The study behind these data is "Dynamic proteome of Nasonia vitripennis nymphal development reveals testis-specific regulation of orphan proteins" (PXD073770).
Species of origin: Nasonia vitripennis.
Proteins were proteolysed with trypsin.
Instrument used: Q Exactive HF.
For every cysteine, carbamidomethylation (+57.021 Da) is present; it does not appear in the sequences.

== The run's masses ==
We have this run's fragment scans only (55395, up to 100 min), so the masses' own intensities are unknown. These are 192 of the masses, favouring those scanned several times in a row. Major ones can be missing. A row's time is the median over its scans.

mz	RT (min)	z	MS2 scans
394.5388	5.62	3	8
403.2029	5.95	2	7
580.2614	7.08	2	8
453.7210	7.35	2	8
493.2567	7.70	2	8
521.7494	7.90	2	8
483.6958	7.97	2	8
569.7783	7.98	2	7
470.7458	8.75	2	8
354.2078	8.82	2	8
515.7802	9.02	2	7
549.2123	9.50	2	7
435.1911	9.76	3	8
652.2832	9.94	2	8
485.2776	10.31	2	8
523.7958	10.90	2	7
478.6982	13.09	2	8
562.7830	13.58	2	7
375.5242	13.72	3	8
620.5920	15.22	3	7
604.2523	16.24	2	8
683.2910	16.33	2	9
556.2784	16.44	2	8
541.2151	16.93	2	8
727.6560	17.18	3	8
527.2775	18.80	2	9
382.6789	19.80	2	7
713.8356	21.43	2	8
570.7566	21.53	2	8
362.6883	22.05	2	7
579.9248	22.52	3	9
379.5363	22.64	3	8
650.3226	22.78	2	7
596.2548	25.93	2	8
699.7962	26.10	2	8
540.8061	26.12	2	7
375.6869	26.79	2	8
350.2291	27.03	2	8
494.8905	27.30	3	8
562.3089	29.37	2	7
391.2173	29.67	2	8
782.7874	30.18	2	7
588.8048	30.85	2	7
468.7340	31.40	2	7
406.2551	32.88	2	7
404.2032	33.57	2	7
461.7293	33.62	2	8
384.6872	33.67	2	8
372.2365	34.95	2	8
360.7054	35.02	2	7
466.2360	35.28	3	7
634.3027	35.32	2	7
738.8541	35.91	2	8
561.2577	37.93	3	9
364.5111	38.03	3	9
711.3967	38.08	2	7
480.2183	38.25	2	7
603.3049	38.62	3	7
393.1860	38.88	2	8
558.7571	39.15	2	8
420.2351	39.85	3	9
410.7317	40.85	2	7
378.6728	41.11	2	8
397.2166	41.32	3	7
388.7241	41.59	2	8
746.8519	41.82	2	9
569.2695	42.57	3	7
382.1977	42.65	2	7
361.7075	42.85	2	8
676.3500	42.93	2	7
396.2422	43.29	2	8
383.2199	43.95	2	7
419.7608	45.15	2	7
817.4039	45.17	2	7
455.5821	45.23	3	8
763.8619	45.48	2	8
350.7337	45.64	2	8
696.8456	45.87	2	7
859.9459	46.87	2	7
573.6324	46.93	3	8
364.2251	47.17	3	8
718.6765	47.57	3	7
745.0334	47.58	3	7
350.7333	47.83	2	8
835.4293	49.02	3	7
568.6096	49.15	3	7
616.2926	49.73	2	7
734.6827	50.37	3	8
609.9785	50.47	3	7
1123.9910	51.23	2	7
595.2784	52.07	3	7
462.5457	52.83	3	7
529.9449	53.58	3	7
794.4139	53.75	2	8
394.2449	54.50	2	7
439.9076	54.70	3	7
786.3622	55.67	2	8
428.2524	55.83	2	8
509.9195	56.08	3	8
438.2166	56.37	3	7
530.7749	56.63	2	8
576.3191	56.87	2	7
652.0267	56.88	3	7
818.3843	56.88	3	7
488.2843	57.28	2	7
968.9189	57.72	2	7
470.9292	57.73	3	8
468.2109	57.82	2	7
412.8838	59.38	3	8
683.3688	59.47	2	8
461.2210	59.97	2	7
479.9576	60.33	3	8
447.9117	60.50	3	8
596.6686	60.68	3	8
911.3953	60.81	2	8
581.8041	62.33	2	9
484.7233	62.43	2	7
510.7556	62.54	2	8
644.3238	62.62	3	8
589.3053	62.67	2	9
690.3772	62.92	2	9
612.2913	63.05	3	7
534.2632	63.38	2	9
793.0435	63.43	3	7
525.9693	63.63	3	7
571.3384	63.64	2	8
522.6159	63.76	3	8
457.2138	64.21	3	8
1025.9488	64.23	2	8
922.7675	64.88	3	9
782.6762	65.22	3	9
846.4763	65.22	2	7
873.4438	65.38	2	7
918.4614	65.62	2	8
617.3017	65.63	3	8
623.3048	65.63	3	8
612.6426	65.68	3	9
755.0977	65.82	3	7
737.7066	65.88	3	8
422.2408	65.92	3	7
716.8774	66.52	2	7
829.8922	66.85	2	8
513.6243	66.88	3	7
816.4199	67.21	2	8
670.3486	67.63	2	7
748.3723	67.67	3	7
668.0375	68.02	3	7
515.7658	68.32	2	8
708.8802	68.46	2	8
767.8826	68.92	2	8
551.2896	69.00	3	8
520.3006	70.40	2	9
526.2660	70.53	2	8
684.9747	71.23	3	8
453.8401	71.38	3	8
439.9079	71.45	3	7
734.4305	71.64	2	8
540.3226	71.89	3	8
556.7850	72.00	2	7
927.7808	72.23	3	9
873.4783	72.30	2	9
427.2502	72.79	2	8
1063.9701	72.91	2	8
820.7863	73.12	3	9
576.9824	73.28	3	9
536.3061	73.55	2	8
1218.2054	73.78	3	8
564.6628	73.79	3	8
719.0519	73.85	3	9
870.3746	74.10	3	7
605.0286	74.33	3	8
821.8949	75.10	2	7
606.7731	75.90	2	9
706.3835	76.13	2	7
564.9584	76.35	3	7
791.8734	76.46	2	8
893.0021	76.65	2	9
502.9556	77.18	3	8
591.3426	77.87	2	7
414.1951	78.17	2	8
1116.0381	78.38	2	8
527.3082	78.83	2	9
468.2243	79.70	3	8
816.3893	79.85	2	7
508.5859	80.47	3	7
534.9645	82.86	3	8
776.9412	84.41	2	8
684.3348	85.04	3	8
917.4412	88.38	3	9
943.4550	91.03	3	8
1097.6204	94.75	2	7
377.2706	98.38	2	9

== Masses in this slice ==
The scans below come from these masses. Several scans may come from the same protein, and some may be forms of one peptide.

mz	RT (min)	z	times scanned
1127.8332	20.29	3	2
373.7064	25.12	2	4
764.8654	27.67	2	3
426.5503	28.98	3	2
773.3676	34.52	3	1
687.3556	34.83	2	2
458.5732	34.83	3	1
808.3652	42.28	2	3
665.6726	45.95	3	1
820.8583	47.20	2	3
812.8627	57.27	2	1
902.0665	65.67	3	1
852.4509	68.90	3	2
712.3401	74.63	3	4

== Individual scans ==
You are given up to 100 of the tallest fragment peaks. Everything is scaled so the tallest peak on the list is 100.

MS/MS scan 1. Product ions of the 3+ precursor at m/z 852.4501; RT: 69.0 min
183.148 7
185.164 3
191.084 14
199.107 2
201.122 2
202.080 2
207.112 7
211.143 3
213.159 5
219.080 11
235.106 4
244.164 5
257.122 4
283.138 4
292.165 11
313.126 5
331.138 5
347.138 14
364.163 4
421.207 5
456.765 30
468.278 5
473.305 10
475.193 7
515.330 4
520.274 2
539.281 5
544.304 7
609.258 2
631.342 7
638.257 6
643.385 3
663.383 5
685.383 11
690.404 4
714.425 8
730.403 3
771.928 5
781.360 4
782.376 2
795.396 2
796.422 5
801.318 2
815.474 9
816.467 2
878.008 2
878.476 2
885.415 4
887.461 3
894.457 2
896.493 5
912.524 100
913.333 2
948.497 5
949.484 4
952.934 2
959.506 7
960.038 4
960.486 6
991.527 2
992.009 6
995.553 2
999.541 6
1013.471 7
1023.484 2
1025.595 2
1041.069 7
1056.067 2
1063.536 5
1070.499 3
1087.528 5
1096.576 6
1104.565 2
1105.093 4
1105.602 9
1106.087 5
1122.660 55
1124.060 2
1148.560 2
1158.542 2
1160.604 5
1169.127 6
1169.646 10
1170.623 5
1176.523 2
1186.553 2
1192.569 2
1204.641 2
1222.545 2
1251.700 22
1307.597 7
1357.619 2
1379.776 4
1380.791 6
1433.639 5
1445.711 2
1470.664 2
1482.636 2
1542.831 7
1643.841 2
Ranking:
- M(ox)AQQYYLVYKEPIPTAQLVQR [0.99]
Peak annotations: y4 515.330, y5 643.385, y6 714.425, y7 815.474, y8 912.524, y8²⁺ 456.765, y9 1025.595, y10 1122.660, y11 1251.700, y12 1379.776, y12²⁺ 690.404, y13²⁺ 771.928, y15²⁺ 878.008, y17²⁺ 1041.069, y18²⁺ 1105.093, y19²⁺ 1169.127, y20²⁺ 1204.641, b2 219.080, b3 347.138, b4 475.193, b5 638.257, b6 801.318, b8 1013.471, b9 1176.523, b13 1643.841, y18-NH3²⁺ 1096.576, y19-NH3²⁺ 1160.604, b3-CH4SO 283.138, b9-H2O 1158.542, a2 191.084, PI-CO internal 183.148, LV-CO internal 185.164, PT internal 199.107, PI internal 211.143, LV internal 213.159, QQ internal 257.122, YK internal 292.165, YKE internal 421.207, KEPI internal 468.278, VYKE internal 520.274, YYLV internal 539.281, y18²⁺+i 1105.602, y12+i 1380.791

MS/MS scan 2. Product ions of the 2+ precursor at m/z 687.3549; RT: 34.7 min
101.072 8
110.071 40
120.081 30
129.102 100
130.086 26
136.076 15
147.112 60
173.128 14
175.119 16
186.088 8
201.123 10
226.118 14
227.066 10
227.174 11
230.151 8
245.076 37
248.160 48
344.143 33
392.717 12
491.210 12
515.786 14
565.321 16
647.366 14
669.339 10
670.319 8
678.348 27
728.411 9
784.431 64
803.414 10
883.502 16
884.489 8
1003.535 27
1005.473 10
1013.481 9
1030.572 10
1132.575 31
Ranking:
- EDVFVHQSAITK [0.99]
Peak annotations: y1 147.112, y2 248.160, y6 647.366, y7 784.431, y7²⁺ 392.717, y8 883.502, y9 1030.572, y9²⁺ 515.786, y10²⁺ 565.321, b2 245.076, b3 344.143, b4 491.210, y1-H2O 129.102, y1-NH3 130.086, y2-H2O 230.151, b2-H2O 227.066, parent-H2O²⁺ 678.348, imm Q 101.072, imm H 110.071, imm F 120.081

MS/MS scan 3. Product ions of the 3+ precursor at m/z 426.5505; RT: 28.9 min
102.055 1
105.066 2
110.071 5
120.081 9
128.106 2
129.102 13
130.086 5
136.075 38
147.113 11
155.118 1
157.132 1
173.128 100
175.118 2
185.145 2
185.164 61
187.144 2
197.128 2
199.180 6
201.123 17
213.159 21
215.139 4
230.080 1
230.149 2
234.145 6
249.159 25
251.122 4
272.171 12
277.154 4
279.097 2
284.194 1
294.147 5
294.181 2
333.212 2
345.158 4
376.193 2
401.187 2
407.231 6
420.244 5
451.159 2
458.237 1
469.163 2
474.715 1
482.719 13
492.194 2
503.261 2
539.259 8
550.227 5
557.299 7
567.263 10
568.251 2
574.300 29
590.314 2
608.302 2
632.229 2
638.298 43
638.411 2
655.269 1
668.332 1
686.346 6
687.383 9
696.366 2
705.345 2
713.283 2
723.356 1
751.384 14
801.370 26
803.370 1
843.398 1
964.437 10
Ranking:
- SILYDEHSVSK [0.99]
Peak annotations: y1 147.113, y2 234.145, y3 333.212, y4 420.244, y5 557.299, y6 686.346, y7 801.370, y7²⁺ 401.187, y8 964.437, y8²⁺ 482.719, y9²⁺ 539.259, b2 201.123, y1-H2O 129.102, y1-NH3 130.086, y6-H2O 668.332, a2 173.128, LY-CO internal 249.159, LY internal 277.154, YD internal 279.097, DEHS internal 469.163, imm E 102.055, imm H 110.071, imm Y 136.075
Further peaks fit a co-eluting peptide: VLACLM(ox)K (2+, m/z 425.73): b2 213.159, b3 284.194, y2 294.147, y3 407.231, y4 567.263, y5 638.298, y6 751.384

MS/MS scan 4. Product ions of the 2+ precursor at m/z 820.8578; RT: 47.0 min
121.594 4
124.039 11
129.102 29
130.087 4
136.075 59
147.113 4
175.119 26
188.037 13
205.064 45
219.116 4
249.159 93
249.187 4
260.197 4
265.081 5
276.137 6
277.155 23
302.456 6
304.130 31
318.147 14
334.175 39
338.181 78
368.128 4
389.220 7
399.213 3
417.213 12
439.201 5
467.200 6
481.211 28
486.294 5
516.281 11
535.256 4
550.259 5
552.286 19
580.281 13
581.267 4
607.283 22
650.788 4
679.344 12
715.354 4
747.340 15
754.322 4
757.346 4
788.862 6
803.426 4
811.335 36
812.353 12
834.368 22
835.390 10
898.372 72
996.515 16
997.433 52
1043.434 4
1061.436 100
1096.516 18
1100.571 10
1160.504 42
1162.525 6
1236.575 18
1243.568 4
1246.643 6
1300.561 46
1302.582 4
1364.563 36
Ranking:
- YIGM(ox)VYSGM(ox)GPDYR [0.99]
Peak annotations: y1 175.119, y2 338.181, y4 550.259, y5 607.283, y6 754.322, y7 811.335, y8 898.372, y9 1061.436, y10 1160.504, y12 1364.563, b2 277.155, b3 334.175, b4 481.211, b5 580.281, y7-CH4SO 747.340, y8-CH4SO 834.368, y9-CH4SO 997.433, y9-H2O 1043.434, y12-CH4SO 1300.561, b4-CH4SO 417.213, b5-CH4SO 516.281, b6-CH4SO 679.344, a2 249.159, a5 552.286, parent-CH4SO²⁺ 788.862, parent-NH3²⁺ 812.353, GM(ox) internal 205.064, GM(ox)V internal 304.130, IGM(ox) internal 318.147, imm Y 136.075

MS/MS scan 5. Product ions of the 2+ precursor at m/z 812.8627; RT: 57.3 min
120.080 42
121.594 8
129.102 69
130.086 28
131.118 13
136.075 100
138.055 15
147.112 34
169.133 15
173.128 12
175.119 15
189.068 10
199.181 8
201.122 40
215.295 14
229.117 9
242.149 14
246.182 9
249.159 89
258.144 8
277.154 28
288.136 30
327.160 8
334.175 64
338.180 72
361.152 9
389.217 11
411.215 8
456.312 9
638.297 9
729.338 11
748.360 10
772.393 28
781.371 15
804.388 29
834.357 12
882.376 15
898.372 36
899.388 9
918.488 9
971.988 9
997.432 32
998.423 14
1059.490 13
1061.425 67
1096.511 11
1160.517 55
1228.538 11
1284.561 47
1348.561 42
Relative to scan 4, this peptide measures about 15.99 Da lighter. Shared peaks include scan 4's b2, b3, y1, y2, y8, y9 and y10. Moved by the same mass: that scan's y12 to 1348.561.
Ranking:
- YIGMVYSGM(ox)GPDYR [0.99]
Peak annotations: y1 175.119, y2 338.180, y8 898.372, y9 1061.425, y10 1160.517, y12 1348.561, b2 277.154, b3 334.175, y9-CH4SO 997.432, y12-CH4SO 1284.561, a2 249.159, GM internal 189.068, GMV internal 288.136, imm Y 136.075

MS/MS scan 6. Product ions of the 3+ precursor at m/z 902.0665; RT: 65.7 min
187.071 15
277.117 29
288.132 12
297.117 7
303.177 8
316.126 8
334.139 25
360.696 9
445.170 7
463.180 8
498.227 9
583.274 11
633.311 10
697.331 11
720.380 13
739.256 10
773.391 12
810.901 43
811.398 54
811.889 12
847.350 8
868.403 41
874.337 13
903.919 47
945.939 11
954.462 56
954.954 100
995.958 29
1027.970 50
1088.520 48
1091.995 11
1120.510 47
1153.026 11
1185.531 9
Ranking:
- EGFEGQM(ox)TADNIEVGICDANGFRR selected as M+2 [0.98]
Peak annotations: y6 720.380, y6²⁺ 360.696, y8²⁺ 498.227, y10²⁺ 583.274, y12²⁺ 697.331, y14²⁺ 810.901, y15²⁺ 868.403, y16²⁺ 903.919, y17²⁺ 954.462, y18²⁺ 1027.970, y19²⁺ 1091.995, y20²⁺ 1120.510, b2 187.071, b3 334.139, b4 463.180, y17-NH3²⁺ 945.939, b3-H2O 316.126, b4-H2O 445.170, FE internal 277.117, y14²⁺+i 811.398

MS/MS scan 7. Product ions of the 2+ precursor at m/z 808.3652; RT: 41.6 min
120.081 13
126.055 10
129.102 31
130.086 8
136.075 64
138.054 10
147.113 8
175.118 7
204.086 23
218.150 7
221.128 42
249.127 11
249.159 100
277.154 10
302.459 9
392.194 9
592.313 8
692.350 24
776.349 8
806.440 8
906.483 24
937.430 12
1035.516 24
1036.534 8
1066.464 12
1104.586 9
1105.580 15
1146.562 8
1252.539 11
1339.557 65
Ranking:
- YISGEESEESIMNK [0.99]
Peak annotations: y1 147.113, y3 392.194, y5 592.313, y8 937.430, y9 1066.464, y11 1252.539, y12 1339.557, b2 277.154, y1-H2O 129.102, y1-NH3 130.086, a2 249.159, imm Y 136.075

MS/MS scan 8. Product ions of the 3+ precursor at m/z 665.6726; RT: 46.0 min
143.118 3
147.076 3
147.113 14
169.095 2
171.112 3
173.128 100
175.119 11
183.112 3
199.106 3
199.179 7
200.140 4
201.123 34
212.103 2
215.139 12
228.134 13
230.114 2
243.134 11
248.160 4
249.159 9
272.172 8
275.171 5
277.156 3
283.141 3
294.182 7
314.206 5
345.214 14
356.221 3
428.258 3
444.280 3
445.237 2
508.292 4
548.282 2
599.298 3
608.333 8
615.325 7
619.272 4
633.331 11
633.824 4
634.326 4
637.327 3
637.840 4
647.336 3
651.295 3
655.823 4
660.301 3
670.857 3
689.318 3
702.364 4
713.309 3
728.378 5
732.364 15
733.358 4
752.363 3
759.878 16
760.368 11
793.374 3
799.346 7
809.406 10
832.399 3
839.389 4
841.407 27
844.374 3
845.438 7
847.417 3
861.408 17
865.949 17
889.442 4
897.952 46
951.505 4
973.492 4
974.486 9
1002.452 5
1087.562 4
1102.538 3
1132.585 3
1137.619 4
Against scan 3, the neutral mass is about 717.37 Da heavier. Shared peaks include that scan's b2 and y1. Moved by the same mass, divided by the ion's charge: that scan's y2 to 951.505 (y8 here), y4 to 1137.619 (y10 here), y7²⁺ to 759.878 (y13²⁺ here), y8²⁺ to 841.407 (y14²⁺ here), y9²⁺ to 897.952 (y15²⁺ here).
Ranking:
- SILYDEHSVSKVEM(ox)ITK [0.99]
Peak annotations: y1 147.113, y2 248.160, y5 637.327, y8 951.505, y10 1137.619, y11²⁺ 637.840, y12²⁺ 702.364, y13²⁺ 759.878, y14²⁺ 841.407, y15²⁺ 897.952, b2 201.123, b3 314.206, y4-CH4SO 444.280, y14-CH4SO²⁺ 809.406, y14-H2O²⁺ 832.399, y15-CH4SO²⁺ 865.949, y15-NH3²⁺ 889.442, b2-H2O 183.112, a2 173.128, IT internal 215.139, LY-CO internal 249.159, LY internal 277.156

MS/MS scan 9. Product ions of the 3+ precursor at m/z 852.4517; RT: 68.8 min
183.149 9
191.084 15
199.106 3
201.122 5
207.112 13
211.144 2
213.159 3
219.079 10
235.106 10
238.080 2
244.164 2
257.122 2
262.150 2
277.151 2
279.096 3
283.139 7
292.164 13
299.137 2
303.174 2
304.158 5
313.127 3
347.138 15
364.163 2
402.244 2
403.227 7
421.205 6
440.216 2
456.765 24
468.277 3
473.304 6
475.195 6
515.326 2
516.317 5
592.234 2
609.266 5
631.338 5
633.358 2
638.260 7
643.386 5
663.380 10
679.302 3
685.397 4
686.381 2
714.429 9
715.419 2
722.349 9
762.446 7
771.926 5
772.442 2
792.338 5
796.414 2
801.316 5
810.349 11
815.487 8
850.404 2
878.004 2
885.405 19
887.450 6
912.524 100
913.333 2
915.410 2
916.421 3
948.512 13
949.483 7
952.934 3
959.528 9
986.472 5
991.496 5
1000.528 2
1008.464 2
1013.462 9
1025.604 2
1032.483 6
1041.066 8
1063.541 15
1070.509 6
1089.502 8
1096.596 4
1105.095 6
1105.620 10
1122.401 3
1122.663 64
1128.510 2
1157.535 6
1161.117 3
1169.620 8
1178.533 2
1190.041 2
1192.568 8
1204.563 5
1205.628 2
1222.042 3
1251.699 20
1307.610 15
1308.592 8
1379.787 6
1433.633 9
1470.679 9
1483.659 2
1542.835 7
The same precursor as scan 1 and at about the same time. Recurring here: that scan's y9, y10, y11, y12, y13²⁺, y15²⁺, y17²⁺ and y18²⁺.
Ranking:
- M(ox)AQQYYLVYKEPIPTAQLVQR [0.99]
Peak annotations: y2 303.174, y3 402.244, y4 515.326, y5 643.386, y6 714.429, y7 815.487, y8 912.524, y8²⁺ 456.765, y9 1025.604, y10 1122.663, y11 1251.699, y12 1379.787, y13 1542.835, y13²⁺ 771.926, y15²⁺ 878.004, y16²⁺ 959.528, y17²⁺ 1041.066, y18²⁺ 1105.095, b2 219.079, b3 347.138, b4 475.195, b5 638.260, b6 801.316, b8 1013.462, y10-NH3 1105.620, y18-NH3²⁺ 1096.596, b3-CH4SO 283.139, b7-CH4SO 850.404, a2 191.084, PI-CO internal 183.149, PT internal 199.106, PI internal 211.144, LV internal 213.159, QQ internal 257.122, YL internal 277.151, YK internal 292.164, YKE internal 421.205, YYL internal 440.216, KEPI internal 468.277

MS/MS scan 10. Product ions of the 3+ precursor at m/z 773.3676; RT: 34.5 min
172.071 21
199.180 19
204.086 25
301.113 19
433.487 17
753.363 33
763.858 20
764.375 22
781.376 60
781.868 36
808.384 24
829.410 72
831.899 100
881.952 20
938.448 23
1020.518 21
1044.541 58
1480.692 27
Ranking:
- GNEAANVTGPDGEAVKGSPYAADK [0.90]
Peak annotations: y8 808.384, y16²⁺ 781.376, y17²⁺ 831.899, y19²⁺ 938.448, b2 172.071, b3 301.113

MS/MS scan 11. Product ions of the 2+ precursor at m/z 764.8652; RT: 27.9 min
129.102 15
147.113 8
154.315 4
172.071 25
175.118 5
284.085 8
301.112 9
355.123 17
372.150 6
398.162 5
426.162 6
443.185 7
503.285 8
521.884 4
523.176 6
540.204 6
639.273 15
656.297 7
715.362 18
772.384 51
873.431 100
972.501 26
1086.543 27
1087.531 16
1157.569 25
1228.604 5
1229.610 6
Ranking:
- GNEAANVTGPDGEAVK [0.99]
Peak annotations: y1 147.113, y5 503.285, y7 715.362, y8 772.384, y9 873.431, y10 972.501, y11 1086.543, y12 1157.569, y13 1228.604, b2 172.071, b3 301.112, b4 372.150, b5 443.185, b7 656.297, y1-H2O 129.102, b3-NH3 284.085, b4-NH3 355.123, b5-NH3 426.162, b6-NH3 540.204, b7-NH3 639.273, y13+i 1229.610

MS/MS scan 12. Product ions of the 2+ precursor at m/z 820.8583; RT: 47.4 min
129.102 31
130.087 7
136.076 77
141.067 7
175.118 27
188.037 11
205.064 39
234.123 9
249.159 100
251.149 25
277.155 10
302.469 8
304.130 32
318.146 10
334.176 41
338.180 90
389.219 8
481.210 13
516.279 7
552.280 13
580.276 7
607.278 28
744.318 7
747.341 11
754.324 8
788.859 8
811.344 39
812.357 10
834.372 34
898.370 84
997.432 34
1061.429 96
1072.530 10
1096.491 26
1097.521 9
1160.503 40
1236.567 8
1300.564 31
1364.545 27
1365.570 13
The same precursor as scan 4 and at about the same time. Shared peaks include that scan's y2, y5, y6, y7, y8, y9, y10 and y12.
Ranking:
- YIGM(ox)VYSGM(ox)GPDYR [0.99]
Peak annotations: y1 175.118, y2 338.180, y5 607.278, y6 754.324, y7 811.344, y8 898.370, y9 1061.429, y10 1160.503, y12 1364.545, b2 277.155, b3 334.176, b4 481.210, b5 580.276, y7-CH4SO 747.341, y8-CH4SO 834.372, y9-CH4SO 997.432, y12-CH4SO 1300.564, b5-CH4SO 516.279, a2 249.159, a5 552.280, parent-CH4SO²⁺ 788.859, parent-NH3²⁺ 812.357, GM(ox) internal 205.064, GM(ox)V internal 304.130, IGM(ox) internal 318.146, imm Y 136.076

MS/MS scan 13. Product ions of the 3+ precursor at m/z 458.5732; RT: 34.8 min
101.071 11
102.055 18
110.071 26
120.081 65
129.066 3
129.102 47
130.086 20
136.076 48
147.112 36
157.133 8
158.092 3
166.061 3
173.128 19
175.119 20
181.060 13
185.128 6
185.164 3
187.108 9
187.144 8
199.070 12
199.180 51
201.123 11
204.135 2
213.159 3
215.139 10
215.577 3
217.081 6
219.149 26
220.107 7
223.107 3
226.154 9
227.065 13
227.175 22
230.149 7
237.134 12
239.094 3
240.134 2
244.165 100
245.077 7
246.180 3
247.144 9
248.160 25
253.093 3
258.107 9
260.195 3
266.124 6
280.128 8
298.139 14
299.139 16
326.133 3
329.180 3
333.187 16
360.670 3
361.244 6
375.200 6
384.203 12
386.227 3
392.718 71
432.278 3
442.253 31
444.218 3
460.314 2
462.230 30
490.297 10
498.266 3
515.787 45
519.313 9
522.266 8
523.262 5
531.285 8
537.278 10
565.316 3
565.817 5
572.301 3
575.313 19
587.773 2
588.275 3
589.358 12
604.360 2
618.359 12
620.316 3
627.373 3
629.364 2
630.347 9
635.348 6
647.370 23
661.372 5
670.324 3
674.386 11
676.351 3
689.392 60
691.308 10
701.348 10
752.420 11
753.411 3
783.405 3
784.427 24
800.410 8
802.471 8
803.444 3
Same neutral mass as scan 2, in a different charge state and at about the same time. Recurring here: scan 2's b2, y1, y2, y6, y7, y7²⁺, y9²⁺ and y10²⁺.
Ranking:
- EDVFVHQSAITK [0.99]
Peak annotations: y1 147.112, y2 248.160, y3 361.244, y4 432.278, y5 519.313, y6 647.370, y7 784.427, y7²⁺ 392.718, y8²⁺ 442.253, y9²⁺ 515.787, y10²⁺ 565.316, b2 245.077, y1-H2O 129.102, y1-NH3 130.086, y2-H2O 230.149, y6-H2O 629.364, y6-NH3 630.347, y7-NH3²⁺ 384.203, b2-H2O 227.065, b3-H2O 326.133, a1 102.055, a2 217.081, imm Q 101.071, imm H 110.071, imm F 120.081
Further peaks fit a co-eluting peptide: LLAQTTLR (2+, m/z 458.28): y1 175.119, b2 227.175, y4 490.297, y5 618.359, y6 689.392, y7 802.471

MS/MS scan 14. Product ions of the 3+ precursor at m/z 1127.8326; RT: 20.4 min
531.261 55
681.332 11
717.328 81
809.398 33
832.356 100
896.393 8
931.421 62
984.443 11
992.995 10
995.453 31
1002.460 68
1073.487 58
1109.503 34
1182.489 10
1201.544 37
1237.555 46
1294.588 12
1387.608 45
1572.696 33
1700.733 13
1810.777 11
Ranking:
- RGPGGQQQGENGAGSGNEGAGQGEQAAVDGEGGNQR [0.90]
Peak annotations: y5 531.261, y7 717.328, y8 832.356, y9 931.421, y10 1002.460, y11 1073.487, y12 1201.544, y14 1387.608, y16 1572.696, y18 1700.733, b7 681.332, b8 809.398, b10 995.453, b11 1109.503, b13 1237.555, b14 1294.588, y10-H2O 984.443, b20-H2O²⁺ 896.393

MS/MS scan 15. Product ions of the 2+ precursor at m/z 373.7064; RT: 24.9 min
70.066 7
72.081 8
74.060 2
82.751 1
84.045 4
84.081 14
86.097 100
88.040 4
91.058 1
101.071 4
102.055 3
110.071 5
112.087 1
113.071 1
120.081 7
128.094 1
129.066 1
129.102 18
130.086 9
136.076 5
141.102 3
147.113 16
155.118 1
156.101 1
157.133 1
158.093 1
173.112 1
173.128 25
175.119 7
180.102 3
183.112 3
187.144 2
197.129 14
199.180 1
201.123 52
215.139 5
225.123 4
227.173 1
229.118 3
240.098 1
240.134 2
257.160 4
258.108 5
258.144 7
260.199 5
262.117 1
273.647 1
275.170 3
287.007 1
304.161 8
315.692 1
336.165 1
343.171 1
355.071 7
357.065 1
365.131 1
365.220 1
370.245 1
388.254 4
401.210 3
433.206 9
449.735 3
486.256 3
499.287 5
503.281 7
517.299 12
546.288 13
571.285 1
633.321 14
Ranking:
- SLEAAQK [0.50]
Peak annotations: y1 147.113, y2 275.170, y5 546.288, y5²⁺ 273.647, b2 201.123, y1-H2O 129.102, y1-NH3 130.086, y2-H2O 257.160, y2-NH3 258.144, b2-H2O 183.112, a2 173.128, imm E-H2O 84.045, imm K-NH3 84.081, imm L/I 86.097, imm Q 101.071, imm E 102.055

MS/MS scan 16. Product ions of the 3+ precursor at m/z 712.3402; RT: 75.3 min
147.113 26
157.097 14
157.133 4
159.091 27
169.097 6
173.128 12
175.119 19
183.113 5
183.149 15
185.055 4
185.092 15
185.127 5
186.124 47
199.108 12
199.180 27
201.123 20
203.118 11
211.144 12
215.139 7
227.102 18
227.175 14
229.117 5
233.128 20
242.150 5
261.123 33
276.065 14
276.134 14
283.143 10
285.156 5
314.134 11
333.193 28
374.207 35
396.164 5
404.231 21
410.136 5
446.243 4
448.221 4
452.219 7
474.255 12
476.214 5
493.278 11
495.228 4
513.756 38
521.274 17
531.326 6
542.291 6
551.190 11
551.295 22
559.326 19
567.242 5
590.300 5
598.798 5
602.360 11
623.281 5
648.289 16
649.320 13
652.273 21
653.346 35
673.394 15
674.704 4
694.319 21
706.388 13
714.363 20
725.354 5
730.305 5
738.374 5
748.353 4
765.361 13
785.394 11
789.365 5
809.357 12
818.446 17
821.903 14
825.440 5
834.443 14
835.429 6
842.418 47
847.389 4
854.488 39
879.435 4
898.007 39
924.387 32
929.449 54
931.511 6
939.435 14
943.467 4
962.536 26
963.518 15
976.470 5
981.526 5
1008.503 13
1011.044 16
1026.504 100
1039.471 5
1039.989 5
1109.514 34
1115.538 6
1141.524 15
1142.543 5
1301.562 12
Ranking:
- GKPYLFQCDPSGAYFAWK [0.99]
Peak annotations: y1 147.113, y2 333.193, y3 404.231, y4 551.295, y5 714.363, y6 785.394, y7 842.418, y8 929.449, y9 1026.504, y9²⁺ 513.756, y10 1141.524, y11 1301.562, b2 186.124, b4 446.243, b5 559.326, b6 706.388, b7 834.443, b9 1109.514, y9-H2O 1008.503, b2-NH3 169.097, b5-NH3 542.291, b8-H2O 976.470, a5 531.326, PYL internal 374.207, PSGAY internal 476.214, PYLF internal 521.274, FQCD internal 551.190, PSGAYF internal 623.281, imm W 159.091

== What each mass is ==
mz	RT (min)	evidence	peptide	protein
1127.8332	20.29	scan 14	RGPGGQQQGENGAGSGNEGAGQGEQAAVDGEGGNQR	CSD domain-containing protein (A0A7M7QLH7)
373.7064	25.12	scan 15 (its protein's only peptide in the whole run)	SLEAAQK (only a guess)	Protein DIS3 homolog (A0A7M7G3Q8), if the peptide is right (rests on one peptide)
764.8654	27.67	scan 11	GNEAANVTGPDGEAVK	CSD domain-containing protein (A0A7M7QLH7)
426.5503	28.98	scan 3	SILYDEHSVSK	Proteasome subunit alpha type (A0A7M7G9N9)
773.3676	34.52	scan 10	GNEAANVTGPDGEAVKGSPYAADK	CSD domain-containing protein (A0A7M7QLH7)
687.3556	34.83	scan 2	EDVFVHQSAITK	CSD domain-containing protein (A0A7M7QLH7)
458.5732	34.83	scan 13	EDVFVHQSAITK	CSD domain-containing protein (A0A7M7QLH7)
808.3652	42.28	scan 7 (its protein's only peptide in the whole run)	YISGEESEESIMNK	EF-hand domain-containing protein (A0A7M7T7J1) (rests on one peptide)
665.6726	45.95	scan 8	SILYDEHSVSKVEM(ox)ITK	Proteasome subunit alpha type (A0A7M7G9N9)
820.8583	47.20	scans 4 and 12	YIGM(ox)VYSGM(ox)GPDYR	Proteasome subunit alpha type (A0A7M7G9N9)
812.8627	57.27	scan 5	YIGMVYSGM(ox)GPDYR	Proteasome subunit alpha type (A0A7M7G9N9)
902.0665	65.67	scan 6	EGFEGQM(ox)TADNIEVGICDANGFRR selected as M+2	Proteasome subunit alpha type (A0A7M7G9N9)
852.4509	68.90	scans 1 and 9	M(ox)AQQYYLVYKEPIPTAQLVQR	Proteasome subunit alpha type (A0A7M7G9N9)
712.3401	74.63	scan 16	GKPYLFQCDPSGAYFAWK	Proteasome subunit alpha type (A0A7M7G9N9)

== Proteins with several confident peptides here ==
- Scans 1, 3, 4, 5, 6, 8, 9, 12 and 16: 6 peptides of Proteasome subunit alpha type (100115262, A0A7M7G9N9). These scans cover residues 54-84, 93-113, 142-159 and 197-220 of its 234 residues.
- Scans 2, 10, 11, 13 and 14: 4 peptides of CSD domain-containing protein (A0A7M7QLH7). These scans cover residues 92-103, 129-152 and 221-256 of its 335 residues.